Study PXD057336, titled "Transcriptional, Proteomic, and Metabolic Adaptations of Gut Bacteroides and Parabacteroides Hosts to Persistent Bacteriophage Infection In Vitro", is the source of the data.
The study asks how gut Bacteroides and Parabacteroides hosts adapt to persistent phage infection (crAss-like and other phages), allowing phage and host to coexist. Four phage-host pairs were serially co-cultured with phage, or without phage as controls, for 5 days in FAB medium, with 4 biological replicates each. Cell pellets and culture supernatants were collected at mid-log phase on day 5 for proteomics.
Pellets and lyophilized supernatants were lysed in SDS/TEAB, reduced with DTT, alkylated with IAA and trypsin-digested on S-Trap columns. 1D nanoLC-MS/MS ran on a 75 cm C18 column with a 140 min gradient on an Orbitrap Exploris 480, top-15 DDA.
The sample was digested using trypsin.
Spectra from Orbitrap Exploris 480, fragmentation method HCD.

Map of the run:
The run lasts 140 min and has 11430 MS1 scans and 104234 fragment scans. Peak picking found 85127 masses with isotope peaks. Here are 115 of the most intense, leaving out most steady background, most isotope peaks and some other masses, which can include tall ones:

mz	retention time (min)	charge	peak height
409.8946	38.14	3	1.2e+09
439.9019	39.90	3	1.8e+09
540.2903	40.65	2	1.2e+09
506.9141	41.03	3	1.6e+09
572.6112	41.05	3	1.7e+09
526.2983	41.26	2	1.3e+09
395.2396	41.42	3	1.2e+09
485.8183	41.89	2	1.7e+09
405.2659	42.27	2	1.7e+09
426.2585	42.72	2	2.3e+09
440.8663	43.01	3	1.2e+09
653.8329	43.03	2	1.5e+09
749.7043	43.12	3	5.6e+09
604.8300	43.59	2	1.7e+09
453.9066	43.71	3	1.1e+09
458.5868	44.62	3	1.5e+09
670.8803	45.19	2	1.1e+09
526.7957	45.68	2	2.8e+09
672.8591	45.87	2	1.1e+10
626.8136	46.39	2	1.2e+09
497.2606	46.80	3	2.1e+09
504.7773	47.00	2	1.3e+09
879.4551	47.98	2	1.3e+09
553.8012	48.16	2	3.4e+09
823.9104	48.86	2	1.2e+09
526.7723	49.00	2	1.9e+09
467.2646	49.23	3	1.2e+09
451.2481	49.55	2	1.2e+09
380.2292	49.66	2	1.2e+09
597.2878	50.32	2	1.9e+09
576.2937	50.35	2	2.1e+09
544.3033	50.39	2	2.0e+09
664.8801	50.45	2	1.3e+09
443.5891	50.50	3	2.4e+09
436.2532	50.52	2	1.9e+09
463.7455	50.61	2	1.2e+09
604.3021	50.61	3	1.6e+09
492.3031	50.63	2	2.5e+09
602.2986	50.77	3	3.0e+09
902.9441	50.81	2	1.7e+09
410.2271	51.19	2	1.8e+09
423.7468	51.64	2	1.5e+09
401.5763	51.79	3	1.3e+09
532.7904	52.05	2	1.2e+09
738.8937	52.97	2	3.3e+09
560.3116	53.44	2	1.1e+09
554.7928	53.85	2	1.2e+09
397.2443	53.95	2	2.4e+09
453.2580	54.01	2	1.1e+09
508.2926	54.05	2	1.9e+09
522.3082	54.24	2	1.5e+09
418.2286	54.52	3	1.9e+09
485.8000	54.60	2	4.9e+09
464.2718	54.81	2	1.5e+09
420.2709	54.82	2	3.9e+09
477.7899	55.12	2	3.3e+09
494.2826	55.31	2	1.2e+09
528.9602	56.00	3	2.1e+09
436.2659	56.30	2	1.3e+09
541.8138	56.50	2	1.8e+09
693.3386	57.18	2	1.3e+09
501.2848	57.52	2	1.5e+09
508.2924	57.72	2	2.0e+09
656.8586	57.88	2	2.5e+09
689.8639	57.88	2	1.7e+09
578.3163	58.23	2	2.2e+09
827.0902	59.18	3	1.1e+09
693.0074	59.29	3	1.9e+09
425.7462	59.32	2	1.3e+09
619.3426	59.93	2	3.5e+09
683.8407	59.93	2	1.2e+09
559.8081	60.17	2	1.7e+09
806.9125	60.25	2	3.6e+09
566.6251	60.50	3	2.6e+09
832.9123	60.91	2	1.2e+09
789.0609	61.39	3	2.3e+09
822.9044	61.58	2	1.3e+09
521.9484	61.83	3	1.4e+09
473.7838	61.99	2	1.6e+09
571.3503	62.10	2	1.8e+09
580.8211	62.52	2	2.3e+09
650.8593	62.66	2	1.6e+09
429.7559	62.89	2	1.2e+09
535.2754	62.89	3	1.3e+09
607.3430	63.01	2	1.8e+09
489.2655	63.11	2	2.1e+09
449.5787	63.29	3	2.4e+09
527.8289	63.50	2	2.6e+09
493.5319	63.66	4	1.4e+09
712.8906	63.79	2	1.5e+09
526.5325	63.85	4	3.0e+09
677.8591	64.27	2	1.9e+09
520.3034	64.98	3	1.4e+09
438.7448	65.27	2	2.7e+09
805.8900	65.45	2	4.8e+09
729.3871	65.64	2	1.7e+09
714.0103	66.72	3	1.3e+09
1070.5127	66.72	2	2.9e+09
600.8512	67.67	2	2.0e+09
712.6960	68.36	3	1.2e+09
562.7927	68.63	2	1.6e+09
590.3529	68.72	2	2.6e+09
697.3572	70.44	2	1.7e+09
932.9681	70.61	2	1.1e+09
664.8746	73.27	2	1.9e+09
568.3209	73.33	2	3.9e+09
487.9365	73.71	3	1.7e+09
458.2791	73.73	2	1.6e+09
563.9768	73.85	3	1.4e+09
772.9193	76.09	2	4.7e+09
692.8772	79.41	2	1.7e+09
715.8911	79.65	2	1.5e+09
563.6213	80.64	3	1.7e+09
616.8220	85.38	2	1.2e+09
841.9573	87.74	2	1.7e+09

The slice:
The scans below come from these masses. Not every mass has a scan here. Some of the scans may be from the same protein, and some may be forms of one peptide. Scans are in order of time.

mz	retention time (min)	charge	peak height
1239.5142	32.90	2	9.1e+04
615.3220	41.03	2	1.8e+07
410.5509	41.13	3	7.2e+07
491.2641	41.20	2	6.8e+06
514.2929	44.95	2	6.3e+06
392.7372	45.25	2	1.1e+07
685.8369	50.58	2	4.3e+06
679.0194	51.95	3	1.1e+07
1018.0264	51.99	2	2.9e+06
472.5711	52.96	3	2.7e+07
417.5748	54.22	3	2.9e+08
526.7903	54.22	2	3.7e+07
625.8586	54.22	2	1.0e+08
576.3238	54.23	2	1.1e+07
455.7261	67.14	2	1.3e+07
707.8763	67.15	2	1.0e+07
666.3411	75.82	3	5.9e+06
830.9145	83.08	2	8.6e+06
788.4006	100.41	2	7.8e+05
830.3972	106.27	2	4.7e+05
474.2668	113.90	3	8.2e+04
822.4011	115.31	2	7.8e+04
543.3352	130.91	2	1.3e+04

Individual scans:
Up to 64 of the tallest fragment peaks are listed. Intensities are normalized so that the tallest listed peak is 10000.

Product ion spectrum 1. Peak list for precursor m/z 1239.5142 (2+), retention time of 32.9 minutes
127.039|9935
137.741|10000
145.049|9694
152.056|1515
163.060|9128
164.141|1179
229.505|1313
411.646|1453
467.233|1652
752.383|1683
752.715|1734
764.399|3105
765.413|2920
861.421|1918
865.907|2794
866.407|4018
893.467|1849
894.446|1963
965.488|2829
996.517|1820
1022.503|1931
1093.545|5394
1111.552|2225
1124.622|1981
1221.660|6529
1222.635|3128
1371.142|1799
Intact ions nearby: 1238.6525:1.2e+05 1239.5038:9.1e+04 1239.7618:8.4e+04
Top candidate: M(ox)C(cam)FGLFDYDFM(ox)SANSENNKR
Confidence in the match: tentative
Alternative assignments: -
Source protein: Lipopolysaccharide biosynthesis protein (ERS852380_00486, A0A8D9NZ34, Parabacteroides distasonis), if the peptide is right
Fragment ions: 861.421 = y7

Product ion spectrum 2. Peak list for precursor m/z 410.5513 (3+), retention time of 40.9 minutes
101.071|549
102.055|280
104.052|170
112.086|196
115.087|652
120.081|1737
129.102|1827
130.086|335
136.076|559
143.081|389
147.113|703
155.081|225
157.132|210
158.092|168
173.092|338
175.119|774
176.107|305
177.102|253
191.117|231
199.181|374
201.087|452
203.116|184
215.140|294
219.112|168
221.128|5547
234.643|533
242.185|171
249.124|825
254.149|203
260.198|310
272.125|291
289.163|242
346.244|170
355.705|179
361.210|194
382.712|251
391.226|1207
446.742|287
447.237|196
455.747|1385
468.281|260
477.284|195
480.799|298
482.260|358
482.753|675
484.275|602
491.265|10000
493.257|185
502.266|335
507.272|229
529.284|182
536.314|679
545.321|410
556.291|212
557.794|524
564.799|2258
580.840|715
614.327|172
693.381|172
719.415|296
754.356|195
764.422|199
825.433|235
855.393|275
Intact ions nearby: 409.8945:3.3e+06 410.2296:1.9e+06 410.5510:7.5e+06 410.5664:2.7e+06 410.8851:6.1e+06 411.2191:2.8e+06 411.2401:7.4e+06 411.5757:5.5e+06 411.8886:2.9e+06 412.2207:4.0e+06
Top candidate: TFAEALEHRR
Confidence in the match: firm
Alternative assignments: -
Source protein: Nitroreductase family protein (EAJ06_21665, A0A4Q5H3E4, Bacteroides intestinalis)
Fragment ions: 102.055 = imm E; 112.086 = imm R-NH3; 120.081 = imm F; 158.092 = y1-NH3; 173.092 = AE-CO internal; 175.119 = y1; 191.117 = FA-CO internal; 201.087 = AE internal; 219.112 = FA internal; 221.128 = a2; 234.643 = y3++; 249.124 = b2; 355.705 = y5++; 382.712 = y6-NH3++; 391.226 = y6++; 446.742 = y7-H2O++; 447.237 = y7-NH3++; 455.747 = y7++; 468.281 = y3; 482.260 = y8-H2O++; 482.753 = y8-NH3++; 491.265 = y8++; 556.291 = y9-NH3++; 564.799 = y9++; 693.381 = y5-NH3; 764.422 = y6-NH3
Likely interfering peptide: AAELKEIMAKK (3+), giving 143.081 = b2; 147.113 = y1; 272.125 = b3; 346.244 = y3; 477.284 = y4; 719.415 = y6

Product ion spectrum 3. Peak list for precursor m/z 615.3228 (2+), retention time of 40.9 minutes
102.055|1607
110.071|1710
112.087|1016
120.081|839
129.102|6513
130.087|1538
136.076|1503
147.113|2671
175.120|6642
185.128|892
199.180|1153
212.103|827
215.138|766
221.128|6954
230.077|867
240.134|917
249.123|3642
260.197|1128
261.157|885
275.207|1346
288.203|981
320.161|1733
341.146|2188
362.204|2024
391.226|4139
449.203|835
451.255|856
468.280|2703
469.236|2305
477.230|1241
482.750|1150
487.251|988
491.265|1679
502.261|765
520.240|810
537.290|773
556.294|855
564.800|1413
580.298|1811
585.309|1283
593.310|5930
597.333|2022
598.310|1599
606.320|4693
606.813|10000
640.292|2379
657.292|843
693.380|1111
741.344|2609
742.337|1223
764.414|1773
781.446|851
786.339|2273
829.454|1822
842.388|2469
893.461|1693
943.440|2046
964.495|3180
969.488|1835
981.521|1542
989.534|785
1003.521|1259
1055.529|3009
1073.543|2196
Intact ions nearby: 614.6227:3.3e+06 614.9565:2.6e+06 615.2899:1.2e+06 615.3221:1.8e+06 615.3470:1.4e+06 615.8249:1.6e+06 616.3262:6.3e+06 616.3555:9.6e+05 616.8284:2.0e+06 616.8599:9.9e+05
The same neutral mass as scan 2, in a different charge state and at about the same time. Recurring here: scan 2's b2, y1, y3, y6++, y8++ and y9++.
Top candidate: TFAEALEHRR
Confidence in the match: firm
Alternative assignments: -
Source protein: Nitroreductase family protein (EAJ06_21665, A0A4Q5H3E4, Bacteroides intestinalis)
Fragment ions: 102.055 = imm E; 110.071 = imm H; 112.087 = imm R-NH3; 120.081 = imm F; 175.120 = y1; 185.128 = AL internal; 221.128 = a2; 249.123 = b2; 320.161 = b3; 391.226 = y6++; 449.203 = b4; 451.255 = y3-NH3; 468.280 = y3; 482.750 = y8-NH3++; 491.265 = y8++; 520.240 = b5; 564.800 = y9++; 580.298 = y4-NH3; 606.320 = precursor-H2O++; 606.813 = precursor-NH3++; 693.380 = y5-NH3; 764.414 = y6-NH3; 781.446 = y6; 893.461 = y7-NH3; 964.495 = y8-NH3; 981.521 = y8; 1055.529 = b9
Likely interfering peptide: DNNKGQELTTTYDTGGK (3+), giving 147.113 = y1; 230.077 = b2; 261.157 = y3; 362.204 = y4; 477.230 = y5; 640.292 = y6; 657.292 = b6; 741.344 = y7; 786.339 = b7; 842.388 = y8; 943.440 = y9

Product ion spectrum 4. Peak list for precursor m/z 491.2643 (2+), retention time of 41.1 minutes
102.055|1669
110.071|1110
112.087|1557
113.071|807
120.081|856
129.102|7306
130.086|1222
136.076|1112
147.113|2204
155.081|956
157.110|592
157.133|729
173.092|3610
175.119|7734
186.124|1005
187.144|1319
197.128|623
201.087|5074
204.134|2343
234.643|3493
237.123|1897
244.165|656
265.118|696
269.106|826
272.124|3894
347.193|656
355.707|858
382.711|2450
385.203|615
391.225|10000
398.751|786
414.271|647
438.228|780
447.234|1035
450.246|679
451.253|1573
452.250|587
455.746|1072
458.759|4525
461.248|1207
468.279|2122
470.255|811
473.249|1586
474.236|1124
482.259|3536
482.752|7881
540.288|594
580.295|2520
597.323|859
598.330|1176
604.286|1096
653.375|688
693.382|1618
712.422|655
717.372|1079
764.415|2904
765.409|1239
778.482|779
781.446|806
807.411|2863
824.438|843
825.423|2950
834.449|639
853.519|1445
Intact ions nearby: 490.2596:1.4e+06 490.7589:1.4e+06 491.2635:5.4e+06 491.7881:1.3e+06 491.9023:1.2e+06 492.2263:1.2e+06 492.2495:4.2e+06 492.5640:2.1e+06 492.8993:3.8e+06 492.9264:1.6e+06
Against scan 3, this peptide measures about 248.12 Da lighter. Recurring here: that scan's y1, y3, y6 and y6++. Moved by the same mass: scan 3's b4 to 201.087 (b2 here), b5 to 272.124 (b3 here), b9 to 807.411 (b7 here).
Top candidate: AEALEHRR
Confidence in the match: firm
Alternative assignments: -
Source protein: Nitroreductase family protein (EAJ06_21665, A0A4Q5H3E4, Bacteroides intestinalis)
Fragment ions: 102.055 = imm E; 110.071 = imm H; 112.087 = imm R-NH3; 157.110 = y1-H2O; 173.092 = a2; 175.119 = y1; 201.087 = b2; 272.124 = b3; 347.193 = y5-NH3++; 355.707 = y5++; 382.711 = y6-NH3++; 391.225 = y6++; 447.234 = y7-NH3++; 451.253 = y3-NH3; 455.746 = y7++; 468.279 = y3; 482.259 = precursor-H2O++; 482.752 = precursor-NH3++; 580.295 = y4-NH3; 597.323 = y4; 693.382 = y5-NH3; 764.415 = y6-NH3; 781.446 = y6; 807.411 = b7

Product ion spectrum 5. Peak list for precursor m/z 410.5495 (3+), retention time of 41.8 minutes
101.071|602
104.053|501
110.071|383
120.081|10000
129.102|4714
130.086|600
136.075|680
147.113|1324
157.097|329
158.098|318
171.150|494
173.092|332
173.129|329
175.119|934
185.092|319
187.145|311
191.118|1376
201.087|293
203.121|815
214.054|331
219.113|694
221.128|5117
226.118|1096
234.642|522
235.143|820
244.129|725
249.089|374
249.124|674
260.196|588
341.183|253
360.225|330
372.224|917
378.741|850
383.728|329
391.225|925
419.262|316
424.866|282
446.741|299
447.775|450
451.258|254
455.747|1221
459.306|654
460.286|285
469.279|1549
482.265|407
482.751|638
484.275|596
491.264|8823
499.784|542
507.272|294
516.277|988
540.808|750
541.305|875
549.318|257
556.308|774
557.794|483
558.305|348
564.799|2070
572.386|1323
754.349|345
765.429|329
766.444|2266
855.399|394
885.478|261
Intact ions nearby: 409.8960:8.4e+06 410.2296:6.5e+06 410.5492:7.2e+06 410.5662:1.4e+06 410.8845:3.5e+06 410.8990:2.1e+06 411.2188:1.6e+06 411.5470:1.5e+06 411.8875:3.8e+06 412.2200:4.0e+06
Same neutral mass as scan 3, at another charge. The peaks in common include that scan's b2, y1, y6++, y8++ and y9++.
Top candidate: TFAEALEHRR
Confidence in the match: firm
Alternative assignments: -
Source protein: Nitroreductase family protein (EAJ06_21665, A0A4Q5H3E4, Bacteroides intestinalis)
Fragment ions: 110.071 = imm H; 120.081 = imm F; 173.092 = AE-CO internal; 175.119 = y1; 191.118 = FA-CO internal; 201.087 = AE internal; 219.113 = FA internal; 221.128 = a2; 234.642 = y3++; 249.124 = b2; 391.225 = y6++; 446.741 = y7-H2O++; 455.747 = y7++; 482.265 = y8-H2O++; 482.751 = y8-NH3++; 491.264 = y8++; 564.799 = y9++

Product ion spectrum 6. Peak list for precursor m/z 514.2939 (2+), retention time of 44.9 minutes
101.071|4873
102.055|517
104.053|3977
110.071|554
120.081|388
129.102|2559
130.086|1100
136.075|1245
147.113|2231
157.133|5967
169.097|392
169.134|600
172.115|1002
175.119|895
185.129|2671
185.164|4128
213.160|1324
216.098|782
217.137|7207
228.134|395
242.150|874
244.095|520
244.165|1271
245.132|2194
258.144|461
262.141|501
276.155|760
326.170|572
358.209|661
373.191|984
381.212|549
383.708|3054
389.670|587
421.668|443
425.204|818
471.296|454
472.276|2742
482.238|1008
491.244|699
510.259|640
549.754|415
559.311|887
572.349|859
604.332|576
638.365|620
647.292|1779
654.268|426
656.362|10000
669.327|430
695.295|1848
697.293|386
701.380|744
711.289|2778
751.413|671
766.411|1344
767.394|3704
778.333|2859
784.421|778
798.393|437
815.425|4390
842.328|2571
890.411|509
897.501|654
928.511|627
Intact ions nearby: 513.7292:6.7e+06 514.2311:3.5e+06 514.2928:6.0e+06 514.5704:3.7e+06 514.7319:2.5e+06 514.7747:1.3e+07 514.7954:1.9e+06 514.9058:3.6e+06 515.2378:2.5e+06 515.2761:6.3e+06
Top candidate: VLNETLNPK
Confidence in the match: firm
Alternative assignments: -
Source protein: N-acetylgalactosamine-N,N '-diacetylbacillosaminyl-diphospho-undecaprenol 4-alpha-N-acetylgalactosaminyltransferase (pglJ, A0A6N2X1U0, Bacteroides intestinalis)
Fragment ions: 102.055 = imm E; 129.102 = y1-H2O; 130.086 = y1-NH3; 147.113 = y1; 185.164 = a2; 213.160 = b2; 244.165 = y2; 358.209 = y3; 471.296 = y4; 701.380 = y6; 766.411 = b7-H2O; 767.394 = b7-NH3; 784.421 = b7; 798.393 = y7-NH3; 815.425 = y7; 928.511 = y8
Likely interfering peptide: MLQPSPVEK (2+), giving 245.132 = b2; 276.155 = y2; 373.191 = b3; 472.276 = y4; 559.311 = y5; 656.362 = y6; 897.501 = y8

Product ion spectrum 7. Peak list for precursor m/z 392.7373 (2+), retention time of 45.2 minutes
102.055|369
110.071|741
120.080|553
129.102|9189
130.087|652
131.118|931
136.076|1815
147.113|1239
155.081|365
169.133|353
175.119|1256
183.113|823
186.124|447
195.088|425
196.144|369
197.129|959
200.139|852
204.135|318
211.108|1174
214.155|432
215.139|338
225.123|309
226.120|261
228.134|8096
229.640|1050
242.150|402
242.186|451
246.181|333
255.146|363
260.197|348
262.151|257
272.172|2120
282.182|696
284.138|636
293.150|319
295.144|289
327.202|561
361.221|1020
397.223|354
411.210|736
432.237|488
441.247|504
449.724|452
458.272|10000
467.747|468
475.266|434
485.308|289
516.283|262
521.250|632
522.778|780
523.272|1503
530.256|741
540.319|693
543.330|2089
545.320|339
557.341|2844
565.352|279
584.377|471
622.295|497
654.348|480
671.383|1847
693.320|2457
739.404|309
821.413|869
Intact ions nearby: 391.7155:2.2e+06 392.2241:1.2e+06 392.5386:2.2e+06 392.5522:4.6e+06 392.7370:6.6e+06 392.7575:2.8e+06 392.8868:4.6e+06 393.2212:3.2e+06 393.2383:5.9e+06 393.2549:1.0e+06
Top candidate: LNVPVSR
Confidence in the match: firm
Alternative assignments: -
Source protein: Putative bidirectional hydrogenase complex protein HoxE (HMPREF2531_01039, A0A139LR53, Bacteroides intestinalis)
Fragment ions: 169.133 = VP-CO internal; 175.119 = y1; 197.129 = VP internal; 200.139 = a2; 211.108 = b2-NH3; 228.134 = b2; 229.640 = y4++; 262.151 = y2; 327.202 = b3; 361.221 = y3; 441.247 = y4-NH3; 458.272 = y4; 540.319 = y5-NH3; 557.341 = y5; 671.383 = y6

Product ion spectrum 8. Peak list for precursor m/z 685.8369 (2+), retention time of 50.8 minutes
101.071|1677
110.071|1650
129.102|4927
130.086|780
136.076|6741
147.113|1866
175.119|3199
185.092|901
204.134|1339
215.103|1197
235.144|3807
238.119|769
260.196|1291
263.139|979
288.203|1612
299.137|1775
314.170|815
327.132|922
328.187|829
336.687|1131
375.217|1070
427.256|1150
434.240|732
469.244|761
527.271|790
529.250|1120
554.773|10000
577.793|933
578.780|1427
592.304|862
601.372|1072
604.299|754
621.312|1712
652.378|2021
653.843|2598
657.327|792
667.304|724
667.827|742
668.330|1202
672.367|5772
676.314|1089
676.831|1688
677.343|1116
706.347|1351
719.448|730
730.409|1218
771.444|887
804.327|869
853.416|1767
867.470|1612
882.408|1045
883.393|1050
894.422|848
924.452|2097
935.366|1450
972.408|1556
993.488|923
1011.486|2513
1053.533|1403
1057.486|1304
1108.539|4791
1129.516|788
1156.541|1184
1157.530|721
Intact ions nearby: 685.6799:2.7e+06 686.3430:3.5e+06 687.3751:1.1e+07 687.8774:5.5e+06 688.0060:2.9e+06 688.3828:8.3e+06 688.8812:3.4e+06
Top candidate: YVPSAFNSQTTR
Confidence in the match: firm
Alternative assignments: -
Source protein: Nitroreductase family protein (EAJ06_21665, A0A4Q5H3E4, Bacteroides intestinalis)
Fragment ions: 101.071 = imm Q; 136.076 = imm Y; 175.119 = y1; 235.144 = a2; 263.139 = b2; 554.773 = y10++; 592.304 = y5; 676.831 = precursor-H2O++; 706.347 = y6; 853.416 = y7; 924.452 = y8; 1011.486 = y9; 1108.539 = y10

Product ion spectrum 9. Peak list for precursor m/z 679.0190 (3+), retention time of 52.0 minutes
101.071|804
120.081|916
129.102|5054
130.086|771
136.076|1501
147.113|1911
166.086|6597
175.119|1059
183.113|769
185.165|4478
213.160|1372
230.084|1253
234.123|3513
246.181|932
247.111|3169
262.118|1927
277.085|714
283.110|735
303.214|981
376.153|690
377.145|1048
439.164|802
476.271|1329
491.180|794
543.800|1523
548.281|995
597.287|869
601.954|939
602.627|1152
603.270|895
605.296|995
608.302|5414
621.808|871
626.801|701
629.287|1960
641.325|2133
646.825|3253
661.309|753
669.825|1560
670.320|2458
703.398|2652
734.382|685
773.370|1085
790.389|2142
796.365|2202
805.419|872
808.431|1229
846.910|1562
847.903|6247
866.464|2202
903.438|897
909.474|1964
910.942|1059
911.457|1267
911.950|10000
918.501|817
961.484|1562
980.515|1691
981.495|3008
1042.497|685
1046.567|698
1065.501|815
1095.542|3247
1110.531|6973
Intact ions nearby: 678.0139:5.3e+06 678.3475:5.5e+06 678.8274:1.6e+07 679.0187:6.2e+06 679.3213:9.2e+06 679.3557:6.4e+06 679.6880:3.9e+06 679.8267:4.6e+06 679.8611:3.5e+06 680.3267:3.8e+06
Top candidate: IVKDQLEERLSEEQYR
Confidence in the match: good
Alternative assignments: -
Source protein: Nitroreductase family protein (EAJ06_21665, A0A4Q5H3E4, Bacteroides intestinalis)
Fragment ions: 101.071 = imm Q; 136.076 = imm Y; 175.119 = y1; 185.165 = a2; 213.160 = b2; 605.296 = y9++; 608.302 = y14+++; 641.325 = y15+++; 661.309 = y10-NH3++; 790.389 = y12++; 847.903 = y13++; 903.438 = y14-NH3++; 911.950 = y14++; 961.484 = y15++
Likely interfering peptide: VM(ox)EDYGAVTEVK (2+), giving 147.113 = y1; 246.181 = y2; 247.111 = b2; 376.153 = b3; 476.271 = y4; 491.180 = b4; 703.398 = y7; 866.464 = y8; 981.495 = y9; 1110.531 = y10

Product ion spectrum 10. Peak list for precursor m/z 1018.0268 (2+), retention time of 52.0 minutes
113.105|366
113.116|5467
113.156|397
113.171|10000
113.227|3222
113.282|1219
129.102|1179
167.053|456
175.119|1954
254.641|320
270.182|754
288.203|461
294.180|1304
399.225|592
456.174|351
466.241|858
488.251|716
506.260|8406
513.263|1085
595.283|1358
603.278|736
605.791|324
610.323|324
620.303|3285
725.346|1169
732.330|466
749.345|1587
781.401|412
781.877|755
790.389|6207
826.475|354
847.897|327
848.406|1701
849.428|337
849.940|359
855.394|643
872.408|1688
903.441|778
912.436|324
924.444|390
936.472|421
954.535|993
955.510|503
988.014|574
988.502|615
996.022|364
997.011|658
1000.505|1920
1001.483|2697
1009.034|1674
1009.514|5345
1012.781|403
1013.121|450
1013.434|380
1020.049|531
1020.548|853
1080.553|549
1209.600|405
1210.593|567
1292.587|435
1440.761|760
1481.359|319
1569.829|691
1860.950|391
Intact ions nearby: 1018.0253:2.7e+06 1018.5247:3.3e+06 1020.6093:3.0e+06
The same neutral mass as scan 9, in a different charge state and at about the same time. The peaks in common include that scan's y1, y12++ and y13++.
Top candidate: IVKDQLEERLSEEQYR
Confidence in the match: firm
Alternative assignments: -
Source protein: Nitroreductase family protein (EAJ06_21665, A0A4Q5H3E4, Bacteroides intestinalis)
Fragment ions: 175.119 = y1; 466.241 = y3; 595.283 = y4; 781.877 = y12-NH3++; 790.389 = y12++; 826.475 = b7; 847.897 = y13++; 849.428 = b14++; 903.441 = y14-NH3++; 924.444 = y7; 955.510 = b8; 1009.034 = precursor-H2O++; 1009.514 = precursor-NH3++; 1080.553 = y8; 1209.600 = y9; 1210.593 = y9 isotope; 1440.761 = b12; 1569.829 = b13; 1860.950 = b15

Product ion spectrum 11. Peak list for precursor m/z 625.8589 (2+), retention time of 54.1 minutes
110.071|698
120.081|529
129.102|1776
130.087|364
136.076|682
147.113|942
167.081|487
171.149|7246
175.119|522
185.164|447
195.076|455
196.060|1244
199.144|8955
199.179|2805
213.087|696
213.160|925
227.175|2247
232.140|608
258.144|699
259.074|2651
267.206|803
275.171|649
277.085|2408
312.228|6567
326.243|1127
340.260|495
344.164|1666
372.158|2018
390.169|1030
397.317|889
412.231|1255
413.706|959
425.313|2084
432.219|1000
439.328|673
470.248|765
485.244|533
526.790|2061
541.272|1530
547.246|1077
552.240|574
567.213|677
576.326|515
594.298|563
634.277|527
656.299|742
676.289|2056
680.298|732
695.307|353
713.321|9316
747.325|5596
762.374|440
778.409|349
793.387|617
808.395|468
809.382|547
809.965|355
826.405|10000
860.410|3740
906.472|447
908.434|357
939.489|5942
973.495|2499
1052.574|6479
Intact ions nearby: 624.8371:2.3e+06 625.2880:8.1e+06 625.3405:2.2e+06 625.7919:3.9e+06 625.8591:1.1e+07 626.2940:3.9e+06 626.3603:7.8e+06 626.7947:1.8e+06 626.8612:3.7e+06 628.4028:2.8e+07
Top candidate: VVLLLGDEHQK
Confidence in the match: firm
Alternative assignments: -
Source protein: Nitroreductase family protein (EAJ06_21665, A0A4Q5H3E4, Bacteroides intestinalis)
Fragment ions: 110.071 = imm H; 129.102 = y1-H2O; 130.087 = y1-NH3; 147.113 = y1; 171.149 = a2; 185.164 = VL-CO internal; 199.144 = b2; 199.179 = LL-CO internal; 213.160 = VL internal; 227.175 = LL internal; 258.144 = y2-NH3; 275.171 = y2; 312.228 = b3; 326.243 = VLL internal; 340.260 = LLL internal; 397.317 = a4; 412.231 = y3; 413.706 = y7++; 425.313 = b4; 439.328 = VLLL internal; 470.248 = y8++; 526.790 = y9++; 541.272 = y4; 576.326 = y10++; 656.299 = y5; 695.307 = y6-H2O; 713.321 = y6; 808.395 = y7-H2O; 809.382 = y7-NH3; 826.405 = y7; 939.489 = y8; 1052.574 = y9
Likely interfering peptide: EM(ox)ILAEDAEGR (2+), giving 175.119 = y1; 232.140 = y2; 277.085 = b2; 390.169 = b3; 432.219 = y4; 547.246 = y5; 676.289 = y6; 747.325 = y7; 860.410 = y8; 973.495 = y9

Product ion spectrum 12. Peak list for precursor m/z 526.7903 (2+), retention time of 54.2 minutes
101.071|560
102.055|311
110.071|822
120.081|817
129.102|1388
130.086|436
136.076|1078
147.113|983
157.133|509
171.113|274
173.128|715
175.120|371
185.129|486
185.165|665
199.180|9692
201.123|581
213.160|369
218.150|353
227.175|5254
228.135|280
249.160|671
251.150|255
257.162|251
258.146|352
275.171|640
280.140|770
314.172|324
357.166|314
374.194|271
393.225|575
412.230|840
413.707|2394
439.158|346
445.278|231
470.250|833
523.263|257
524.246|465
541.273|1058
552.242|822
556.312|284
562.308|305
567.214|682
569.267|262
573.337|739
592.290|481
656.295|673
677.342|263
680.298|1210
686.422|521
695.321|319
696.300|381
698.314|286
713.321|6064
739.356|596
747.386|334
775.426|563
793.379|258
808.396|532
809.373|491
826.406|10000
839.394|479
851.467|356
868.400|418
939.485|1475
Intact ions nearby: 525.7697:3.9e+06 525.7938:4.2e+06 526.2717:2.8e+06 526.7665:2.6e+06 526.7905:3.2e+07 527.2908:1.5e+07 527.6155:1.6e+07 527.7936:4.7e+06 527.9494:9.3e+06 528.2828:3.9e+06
Compared with scan 11, the neutral mass is about 198.14 Da lighter. The two peak together, so the shorter may have broken off the longer in the ion source. The peaks in common include scan 11's y3, y4, y5, y6, y7, y7++, y8 and y8++. Moved by the same mass: that scan's b4 to 227.175 (b2 here).
Top candidate: LLLGDEHQK
Confidence in the match: firm
Alternative assignments: -
Source protein: Nitroreductase family protein (EAJ06_21665, A0A4Q5H3E4, Bacteroides intestinalis)
Fragment ions: 101.071 = imm Q; 102.055 = imm E; 110.071 = imm H; 129.102 = y1-H2O; 130.086 = y1-NH3; 147.113 = y1; 171.113 = LG internal; 199.180 = a2; 227.175 = b2; 257.162 = y2-H2O; 258.146 = y2-NH3; 275.171 = y2; 357.166 = y6++; 412.230 = y3; 413.707 = y7++; 439.158 = GDEH internal; 470.250 = y8++; 523.263 = y4-H2O; 524.246 = y4-NH3; 541.273 = y4; 656.295 = y5; 696.300 = y6-NH3; 713.321 = y6; 808.396 = y7-H2O; 809.373 = y7-NH3; 826.406 = y7; 939.485 = y8

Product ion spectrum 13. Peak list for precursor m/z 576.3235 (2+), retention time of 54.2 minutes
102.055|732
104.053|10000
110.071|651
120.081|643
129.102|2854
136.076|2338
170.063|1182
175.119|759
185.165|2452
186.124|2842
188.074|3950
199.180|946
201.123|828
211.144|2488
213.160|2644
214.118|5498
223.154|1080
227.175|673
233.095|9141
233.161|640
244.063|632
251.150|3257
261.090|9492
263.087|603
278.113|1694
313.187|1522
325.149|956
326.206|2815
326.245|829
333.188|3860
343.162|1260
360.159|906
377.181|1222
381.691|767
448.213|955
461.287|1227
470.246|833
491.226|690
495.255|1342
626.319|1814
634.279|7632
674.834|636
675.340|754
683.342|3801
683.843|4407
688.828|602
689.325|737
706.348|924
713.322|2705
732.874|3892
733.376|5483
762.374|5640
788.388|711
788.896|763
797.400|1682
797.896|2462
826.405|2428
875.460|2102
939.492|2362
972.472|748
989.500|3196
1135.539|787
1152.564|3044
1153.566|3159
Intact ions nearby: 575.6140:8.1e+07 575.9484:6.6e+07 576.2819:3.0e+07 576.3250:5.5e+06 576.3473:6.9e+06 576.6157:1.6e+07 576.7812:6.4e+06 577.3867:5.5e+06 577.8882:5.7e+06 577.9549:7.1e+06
Top candidate: VLLLGDEHQK
Confidence in the match: speculative
Alternative assignments: -
Source protein: Nitroreductase family protein (EAJ06_21665, A0A4Q5H3E4, Bacteroides intestinalis), if the peptide is right
Fragment ions: 102.055 = imm E; 110.071 = imm H; 129.102 = y1-H2O; 185.165 = a2; 213.160 = b2; 326.245 = b3; 470.246 = y8++; 713.322 = y6; 826.405 = y7; 939.492 = y8

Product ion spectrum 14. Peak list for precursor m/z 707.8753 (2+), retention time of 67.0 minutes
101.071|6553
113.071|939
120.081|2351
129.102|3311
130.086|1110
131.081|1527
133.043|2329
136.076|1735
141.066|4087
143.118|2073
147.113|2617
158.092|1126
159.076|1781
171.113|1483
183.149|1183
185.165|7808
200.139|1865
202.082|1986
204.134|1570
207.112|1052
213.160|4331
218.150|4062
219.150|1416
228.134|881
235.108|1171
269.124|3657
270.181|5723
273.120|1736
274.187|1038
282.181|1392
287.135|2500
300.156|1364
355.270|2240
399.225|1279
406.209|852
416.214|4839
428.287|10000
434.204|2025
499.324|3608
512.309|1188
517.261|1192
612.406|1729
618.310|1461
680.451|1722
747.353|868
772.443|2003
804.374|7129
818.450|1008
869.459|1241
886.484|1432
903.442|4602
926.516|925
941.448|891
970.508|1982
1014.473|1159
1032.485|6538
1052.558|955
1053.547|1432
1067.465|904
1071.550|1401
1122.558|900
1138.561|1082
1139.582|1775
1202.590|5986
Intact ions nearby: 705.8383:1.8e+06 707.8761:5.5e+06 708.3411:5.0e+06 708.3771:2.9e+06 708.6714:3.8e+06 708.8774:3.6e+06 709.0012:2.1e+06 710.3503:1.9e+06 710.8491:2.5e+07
Top candidate: VLGIEVGETTPDGK
Confidence in the match: firm
Alternative assignments: -
Source protein: Putative bidirectional hydrogenase complex protein HoxE (HMPREF2531_01039, A0A139LR53, Bacteroides intestinalis)
Fragment ions: 129.102 = y1-H2O; 130.086 = y1-NH3; 147.113 = y1; 185.165 = a2; 204.134 = y2; 213.160 = b2; 270.181 = b3; 300.156 = GIE internal; 399.225 = GIEV internal; 416.214 = y4; 512.309 = b5; 517.261 = y5; 618.310 = y6; 747.353 = y7; 804.374 = y8; 903.442 = y9; 1014.473 = y10-H2O; 1032.485 = y10; 1202.590 = y12

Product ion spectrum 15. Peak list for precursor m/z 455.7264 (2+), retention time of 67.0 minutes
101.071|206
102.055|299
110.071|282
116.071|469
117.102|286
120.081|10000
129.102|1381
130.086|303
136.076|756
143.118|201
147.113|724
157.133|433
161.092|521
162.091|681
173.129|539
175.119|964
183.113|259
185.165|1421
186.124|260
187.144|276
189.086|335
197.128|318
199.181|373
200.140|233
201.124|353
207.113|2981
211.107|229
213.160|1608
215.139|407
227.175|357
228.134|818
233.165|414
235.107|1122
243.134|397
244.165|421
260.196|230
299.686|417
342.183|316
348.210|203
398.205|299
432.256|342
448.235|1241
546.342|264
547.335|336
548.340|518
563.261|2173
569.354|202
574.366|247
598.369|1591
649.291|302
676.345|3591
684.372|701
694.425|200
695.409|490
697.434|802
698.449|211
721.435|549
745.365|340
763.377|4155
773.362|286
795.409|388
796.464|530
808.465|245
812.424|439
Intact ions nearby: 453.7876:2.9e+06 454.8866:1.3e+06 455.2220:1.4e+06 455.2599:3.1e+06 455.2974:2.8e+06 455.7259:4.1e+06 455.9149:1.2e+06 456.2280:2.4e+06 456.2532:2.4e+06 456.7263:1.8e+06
Top candidate: FSLDC(cam)LR
Confidence in the match: good
Alternative assignments: -
Source protein: Putative bidirectional hydrogenase complex protein HoxE (HMPREF2531_01039, A0A139LR53, Bacteroides intestinalis)
Fragment ions: 120.081 = imm F; 173.129 = SL-CO internal; 175.119 = y1; 183.113 = SL-H2O internal; 201.124 = SL internal; 207.113 = a2; 235.107 = b2; 448.235 = y3; 563.261 = y4; 676.345 = y5; 745.365 = y6-H2O; 763.377 = y6

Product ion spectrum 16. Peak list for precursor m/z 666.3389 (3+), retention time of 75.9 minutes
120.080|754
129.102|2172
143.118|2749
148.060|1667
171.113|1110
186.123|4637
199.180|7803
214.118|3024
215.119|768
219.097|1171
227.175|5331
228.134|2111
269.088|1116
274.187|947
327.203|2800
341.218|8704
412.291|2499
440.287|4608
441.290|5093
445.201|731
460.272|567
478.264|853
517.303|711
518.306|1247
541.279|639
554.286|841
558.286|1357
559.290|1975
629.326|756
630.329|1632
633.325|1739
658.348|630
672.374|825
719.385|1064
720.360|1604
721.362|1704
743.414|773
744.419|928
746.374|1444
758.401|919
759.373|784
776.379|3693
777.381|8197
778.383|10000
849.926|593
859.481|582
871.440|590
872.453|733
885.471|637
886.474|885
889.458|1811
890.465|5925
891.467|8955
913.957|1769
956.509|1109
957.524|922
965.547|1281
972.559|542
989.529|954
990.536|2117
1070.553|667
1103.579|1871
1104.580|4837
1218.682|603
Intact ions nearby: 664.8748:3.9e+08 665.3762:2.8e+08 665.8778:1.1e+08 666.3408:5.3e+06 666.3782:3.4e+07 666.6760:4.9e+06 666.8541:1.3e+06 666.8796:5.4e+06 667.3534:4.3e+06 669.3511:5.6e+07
Top candidate: GLGASLQHYNPLIDEDVR
Confidence in the match: good
Alternative assignments: -
Source protein: Nitroreductase family protein (EAJ06_21665, A0A4Q5H3E4, Bacteroides intestinalis)
Fragment ions: 143.118 = a2; 171.113 = b2; 228.134 = b3; 274.187 = y2; 746.374 = y6; 849.926 = y14++; 913.957 = y16++; 956.509 = y8; 1070.553 = y9
Likely interfering peptide: IINVLGSDGKLAE (2+), giving 148.060 = y1; 219.097 = y2; 227.175 = b2; 341.218 = b3; 440.287 = b4; 776.379 = y8; 889.458 = y9

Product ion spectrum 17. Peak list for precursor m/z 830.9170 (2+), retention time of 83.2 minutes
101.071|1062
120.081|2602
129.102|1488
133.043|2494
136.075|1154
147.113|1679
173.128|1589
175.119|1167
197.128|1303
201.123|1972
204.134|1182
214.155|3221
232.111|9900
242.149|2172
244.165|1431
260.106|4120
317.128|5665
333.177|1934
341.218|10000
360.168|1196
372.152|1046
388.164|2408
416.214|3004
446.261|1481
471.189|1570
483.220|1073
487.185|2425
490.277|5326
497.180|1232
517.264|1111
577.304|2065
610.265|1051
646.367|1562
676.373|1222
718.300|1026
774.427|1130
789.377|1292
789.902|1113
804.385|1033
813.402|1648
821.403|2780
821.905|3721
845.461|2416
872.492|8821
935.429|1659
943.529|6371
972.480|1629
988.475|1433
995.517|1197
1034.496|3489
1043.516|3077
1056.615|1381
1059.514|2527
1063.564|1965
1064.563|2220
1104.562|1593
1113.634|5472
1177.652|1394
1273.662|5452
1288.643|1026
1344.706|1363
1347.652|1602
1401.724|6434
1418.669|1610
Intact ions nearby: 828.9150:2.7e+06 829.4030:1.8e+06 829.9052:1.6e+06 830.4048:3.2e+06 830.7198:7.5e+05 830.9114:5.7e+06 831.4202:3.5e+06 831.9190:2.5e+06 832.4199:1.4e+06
Top candidate: C(cam)VGAC(cam)GLAPVVMIGEK
Confidence in the match: firm
Alternative assignments: -
Source protein: Putative bidirectional hydrogenase complex protein HoxE (HMPREF2531_01039, A0A139LR53, Bacteroides intestinalis)
Fragment ions: 129.102 = y1-H2O; 133.043 = a1; 147.113 = y1; 197.128 = PV internal; 232.111 = a2; 260.106 = b2; 317.128 = b3; 333.177 = y3; 360.168 = a4; 388.164 = b4; 446.261 = y4; 577.304 = y5; 676.373 = y6; 718.300 = b7; 821.905 = precursor-H2O++; 872.492 = y8; 943.529 = y9; 1056.615 = y10; 1113.634 = y11; 1273.662 = y12; 1344.706 = y13; 1401.724 = y14
Likely interfering peptide: QLM(ox)DIADTGNIMPPK (2+), giving 242.149 = b2; 244.165 = y2; 341.218 = y3; 972.480 = y9; 1043.516 = y10; 1418.669 = y13

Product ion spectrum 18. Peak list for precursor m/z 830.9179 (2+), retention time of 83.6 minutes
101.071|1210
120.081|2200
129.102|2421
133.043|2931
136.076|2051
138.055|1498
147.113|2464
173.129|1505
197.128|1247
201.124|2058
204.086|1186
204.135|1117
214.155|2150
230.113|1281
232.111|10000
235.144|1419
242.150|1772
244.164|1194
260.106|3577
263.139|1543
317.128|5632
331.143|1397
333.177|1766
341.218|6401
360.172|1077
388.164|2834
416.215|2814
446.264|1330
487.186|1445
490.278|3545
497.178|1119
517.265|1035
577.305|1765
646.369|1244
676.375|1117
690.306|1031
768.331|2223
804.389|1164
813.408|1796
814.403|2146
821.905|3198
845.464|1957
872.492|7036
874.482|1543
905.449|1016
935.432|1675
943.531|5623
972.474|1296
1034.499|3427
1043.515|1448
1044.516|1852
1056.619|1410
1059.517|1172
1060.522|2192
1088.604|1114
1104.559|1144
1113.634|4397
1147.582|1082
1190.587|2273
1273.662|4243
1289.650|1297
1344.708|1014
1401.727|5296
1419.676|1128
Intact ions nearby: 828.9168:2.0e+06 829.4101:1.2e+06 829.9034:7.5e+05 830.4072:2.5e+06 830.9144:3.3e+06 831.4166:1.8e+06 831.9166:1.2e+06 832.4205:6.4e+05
Same precursor as scan 17 and at about the same time. Recurring here: that scan's y6, y8, y9, y10, y11, y12, y13 and y14.
Top candidate: C(cam)VGAC(cam)GLAPVVMIGEK
Confidence in the match: firm
Alternative assignments: -
Source protein: Putative bidirectional hydrogenase complex protein HoxE (HMPREF2531_01039, A0A139LR53, Bacteroides intestinalis)
Fragment ions: 129.102 = y1-H2O; 133.043 = a1; 147.113 = y1; 197.128 = PV internal; 232.111 = a2; 242.150 = GLA internal; 260.106 = b2; 317.128 = b3; 331.143 = C(cam)GL internal; 333.177 = y3; 360.172 = a4; 388.164 = b4; 446.264 = y4; 577.305 = y5; 676.375 = y6; 821.905 = precursor-H2O++; 872.492 = y8; 943.531 = y9; 1056.619 = y10; 1113.634 = y11; 1273.662 = y12; 1344.708 = y13; 1401.727 = y14

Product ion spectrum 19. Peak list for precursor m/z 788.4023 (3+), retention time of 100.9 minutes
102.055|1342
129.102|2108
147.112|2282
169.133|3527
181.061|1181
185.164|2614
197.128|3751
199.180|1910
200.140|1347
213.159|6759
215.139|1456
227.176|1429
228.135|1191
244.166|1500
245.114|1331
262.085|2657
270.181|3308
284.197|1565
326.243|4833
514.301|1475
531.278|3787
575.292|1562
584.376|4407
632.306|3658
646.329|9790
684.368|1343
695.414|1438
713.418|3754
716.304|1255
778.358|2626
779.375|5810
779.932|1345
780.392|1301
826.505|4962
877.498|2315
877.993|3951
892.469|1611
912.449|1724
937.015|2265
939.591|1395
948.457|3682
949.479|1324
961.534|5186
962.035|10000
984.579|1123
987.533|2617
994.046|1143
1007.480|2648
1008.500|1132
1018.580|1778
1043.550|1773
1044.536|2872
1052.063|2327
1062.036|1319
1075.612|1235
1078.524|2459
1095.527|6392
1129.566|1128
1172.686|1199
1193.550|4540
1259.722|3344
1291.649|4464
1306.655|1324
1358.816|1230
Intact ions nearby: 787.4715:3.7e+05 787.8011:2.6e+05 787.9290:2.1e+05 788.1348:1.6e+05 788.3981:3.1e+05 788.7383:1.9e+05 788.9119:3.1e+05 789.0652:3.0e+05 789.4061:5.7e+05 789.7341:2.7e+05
Top candidate: unknown

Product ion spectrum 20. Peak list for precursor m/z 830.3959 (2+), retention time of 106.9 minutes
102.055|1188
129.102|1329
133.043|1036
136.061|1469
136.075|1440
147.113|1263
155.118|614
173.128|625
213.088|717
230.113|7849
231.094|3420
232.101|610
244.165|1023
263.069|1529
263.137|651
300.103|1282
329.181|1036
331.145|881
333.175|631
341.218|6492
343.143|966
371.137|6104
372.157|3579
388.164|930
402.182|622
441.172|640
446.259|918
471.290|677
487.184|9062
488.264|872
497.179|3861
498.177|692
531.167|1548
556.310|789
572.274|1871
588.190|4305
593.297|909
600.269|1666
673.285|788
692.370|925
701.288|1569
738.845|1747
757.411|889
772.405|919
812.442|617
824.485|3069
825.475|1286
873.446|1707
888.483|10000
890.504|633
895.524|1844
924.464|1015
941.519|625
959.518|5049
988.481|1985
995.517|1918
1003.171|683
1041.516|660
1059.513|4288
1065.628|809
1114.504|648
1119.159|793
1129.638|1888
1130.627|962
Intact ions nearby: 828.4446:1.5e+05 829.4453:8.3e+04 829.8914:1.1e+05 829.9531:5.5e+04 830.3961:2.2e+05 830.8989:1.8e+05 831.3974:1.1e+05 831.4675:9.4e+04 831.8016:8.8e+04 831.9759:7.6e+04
Compared with scan 17, the neutral mass is about 1.04 Da lighter. The peaks in common include that scan's y1, y3 and y4.
Top candidate: C(pyrocam)VGAC(cam)GLAPVVM(ox)IGEK
Confidence in the match: fair
Alternative assignments: -
Source protein: Putative bidirectional hydrogenase complex protein HoxE (HMPREF2531_01039, A0A139LR53, Bacteroides intestinalis), if the peptide is right
Fragment ions: 102.055 = imm E; 129.102 = y1-H2O; 133.043 = imm C(cam); 147.113 = y1; 300.103 = b3; 331.145 = C(cam)GL internal; 333.175 = y3; 343.143 = a4; 371.137 = b4; 388.164 = VGAC(cam) internal; 402.182 = AC(cam)GL internal; 446.259 = y4; 531.167 = b5; 556.310 = y11-H2O++; 588.190 = b6; 593.297 = y5; 692.370 = y6; 824.485 = y8-CH4SO; 888.483 = y8; 895.524 = y9-CH4SO; 941.519 = y9-H2O; 959.518 = y9; 1065.628 = y11-CH4SO; 1129.638 = y11

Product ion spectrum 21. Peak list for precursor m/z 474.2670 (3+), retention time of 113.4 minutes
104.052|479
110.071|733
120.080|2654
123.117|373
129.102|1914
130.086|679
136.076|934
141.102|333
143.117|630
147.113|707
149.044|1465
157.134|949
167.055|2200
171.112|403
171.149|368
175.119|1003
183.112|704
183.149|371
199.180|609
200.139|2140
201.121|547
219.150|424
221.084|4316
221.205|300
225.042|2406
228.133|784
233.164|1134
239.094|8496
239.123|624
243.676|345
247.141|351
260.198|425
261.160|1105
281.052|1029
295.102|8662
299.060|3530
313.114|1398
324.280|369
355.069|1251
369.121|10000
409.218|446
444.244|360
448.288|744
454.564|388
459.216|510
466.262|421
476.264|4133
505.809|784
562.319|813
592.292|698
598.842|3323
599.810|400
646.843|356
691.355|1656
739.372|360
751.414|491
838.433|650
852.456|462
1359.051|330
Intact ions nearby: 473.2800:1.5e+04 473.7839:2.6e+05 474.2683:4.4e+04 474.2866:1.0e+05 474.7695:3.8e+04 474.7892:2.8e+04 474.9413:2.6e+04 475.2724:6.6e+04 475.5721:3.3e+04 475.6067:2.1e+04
Top candidate: no confident match

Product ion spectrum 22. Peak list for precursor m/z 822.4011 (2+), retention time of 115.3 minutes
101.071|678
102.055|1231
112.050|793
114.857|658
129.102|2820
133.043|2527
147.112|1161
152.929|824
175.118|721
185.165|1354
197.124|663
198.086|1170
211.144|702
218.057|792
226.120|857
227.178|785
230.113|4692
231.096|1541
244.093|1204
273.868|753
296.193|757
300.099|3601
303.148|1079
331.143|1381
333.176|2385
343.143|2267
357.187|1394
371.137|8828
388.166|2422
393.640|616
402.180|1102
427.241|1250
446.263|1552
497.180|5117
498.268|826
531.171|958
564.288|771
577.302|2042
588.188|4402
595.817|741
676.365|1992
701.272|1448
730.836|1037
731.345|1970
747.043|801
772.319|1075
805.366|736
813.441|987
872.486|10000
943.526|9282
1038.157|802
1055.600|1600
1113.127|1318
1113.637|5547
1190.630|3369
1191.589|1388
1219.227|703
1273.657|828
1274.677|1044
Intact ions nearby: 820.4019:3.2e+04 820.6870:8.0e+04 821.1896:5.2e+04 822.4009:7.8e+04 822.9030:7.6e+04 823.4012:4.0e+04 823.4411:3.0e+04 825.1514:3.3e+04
Relative to scan 17, this peptide measures about 17.03 Da lighter. Shared peaks include that scan's y3, y4, y5, y6, y8, y9, y11 and y12. Shifted by that mass: that scan's b3 to 300.099, b4 to 371.137, b7 to 701.272.
Top candidate: C(pyrocam)VGAC(cam)GLAPVVMIGEK
Confidence in the match: fair
Alternative assignments: -
Source protein: Putative bidirectional hydrogenase complex protein HoxE (HMPREF2531_01039, A0A139LR53, Bacteroides intestinalis), if the peptide is right
Fragment ions: 102.055 = imm E; 129.102 = y1-H2O; 133.043 = imm C(cam); 147.112 = y1; 218.057 = C(cam)G internal; 300.099 = b3; 331.143 = C(cam)GL internal; 333.176 = y3; 343.143 = a4; 371.137 = b4; 388.166 = VGAC(cam) internal; 402.180 = AC(cam)GL internal; 446.263 = y4; 531.171 = b5; 577.302 = y5; 588.188 = b6; 676.365 = y6; 701.272 = b7; 772.319 = b8; 872.486 = y8; 943.526 = y9; 1113.637 = y11; 1273.657 = y12

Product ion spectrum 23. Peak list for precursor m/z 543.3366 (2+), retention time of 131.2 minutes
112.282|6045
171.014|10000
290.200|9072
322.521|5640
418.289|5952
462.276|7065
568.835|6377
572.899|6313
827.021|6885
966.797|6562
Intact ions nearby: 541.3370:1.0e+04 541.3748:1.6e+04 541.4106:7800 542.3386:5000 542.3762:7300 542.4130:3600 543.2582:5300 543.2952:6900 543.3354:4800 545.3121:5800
Top candidate: LLLGNLSSLR
Confidence in the match: tentative
Alternative assignments: -
Source protein: GDP-mannose 4,6-dehydratase (gmd, A0A7K0HMU8, Parabacteroides distasonis), if the peptide is right
Fragment ions: 462.276 = y4

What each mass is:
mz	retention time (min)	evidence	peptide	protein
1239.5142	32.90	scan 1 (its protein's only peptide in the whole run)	M(ox)C(cam)FGLFDYDFM(ox)SANSENNKR (uncertain)	Lipopolysaccharide biosynthesis protein (A0A8D9NZ34), if the peptide is right (rests on one peptide)
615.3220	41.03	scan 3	TFAEALEHRR	Nitroreductase family protein (A0A4Q5H3E4)
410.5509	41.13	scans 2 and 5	TFAEALEHRR	Nitroreductase family protein (A0A4Q5H3E4)
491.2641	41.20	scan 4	AEALEHRR	Nitroreductase family protein (A0A4Q5H3E4)
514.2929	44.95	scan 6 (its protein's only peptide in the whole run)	VLNETLNPK	pglJ (rests on one peptide)
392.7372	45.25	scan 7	LNVPVSR	Putative bidirectional hydrogenase complex protein HoxE (A0A139LR53)
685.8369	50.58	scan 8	YVPSAFNSQTTR	Nitroreductase family protein (A0A4Q5H3E4)
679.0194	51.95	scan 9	IVKDQLEERLSEEQYR	Nitroreductase family protein (A0A4Q5H3E4)
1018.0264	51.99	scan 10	IVKDQLEERLSEEQYR	Nitroreductase family protein (A0A4Q5H3E4)
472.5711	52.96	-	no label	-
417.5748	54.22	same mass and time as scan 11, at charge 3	VVLLLGDEHQK	Nitroreductase family protein (A0A4Q5H3E4)
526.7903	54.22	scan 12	LLLGDEHQK	Nitroreductase family protein (A0A4Q5H3E4)
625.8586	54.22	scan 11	VVLLLGDEHQK	Nitroreductase family protein (A0A4Q5H3E4)
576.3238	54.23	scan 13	VLLLGDEHQK (only a guess)	Nitroreductase family protein (A0A4Q5H3E4), if the peptide is right
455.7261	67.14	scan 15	FSLDC(cam)LR	Putative bidirectional hydrogenase complex protein HoxE (A0A139LR53)
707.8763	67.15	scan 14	VLGIEVGETTPDGK	Putative bidirectional hydrogenase complex protein HoxE (A0A139LR53)
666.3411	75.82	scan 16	GLGASLQHYNPLIDEDVR	Nitroreductase family protein (A0A4Q5H3E4)
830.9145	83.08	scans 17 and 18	C(cam)VGAC(cam)GLAPVVMIGEK	Putative bidirectional hydrogenase complex protein HoxE (A0A139LR53)
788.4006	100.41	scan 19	no label	-
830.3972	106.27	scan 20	C(pyrocam)VGAC(cam)GLAPVVM(ox)IGEK (uncertain)	Putative bidirectional hydrogenase complex protein HoxE (A0A139LR53), if the peptide is right
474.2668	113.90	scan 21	no label	-
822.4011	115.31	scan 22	C(pyrocam)VGAC(cam)GLAPVVMIGEK (uncertain)	Putative bidirectional hydrogenase complex protein HoxE (A0A139LR53), if the peptide is right
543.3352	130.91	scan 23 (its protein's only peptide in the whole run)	LLLGNLSSLR (uncertain)	gmd, if the peptide is right (rests on one peptide)

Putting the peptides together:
- Scans 2, 3, 4, 5, 8, 9, 10, 11, 12 and 16: 7 peptides of Nitroreductase family protein (EAJ06_21665, A0A4Q5H3E4, Bacteroides intestinalis). These scans cover residues 6-15, 41-63, 67-82 and 145-162 of its 202 residues. Scan 13 may belong here too.
- Scans 7, 14, 15, 17 and 18: 4 peptides of Putative bidirectional hydrogenase complex protein HoxE (HMPREF2531_01039, A0A139LR53, Bacteroides intestinalis). These scans cover residues 54-60 and 104-140 of its 158 residues. Scans 20 and 22 may belong here too.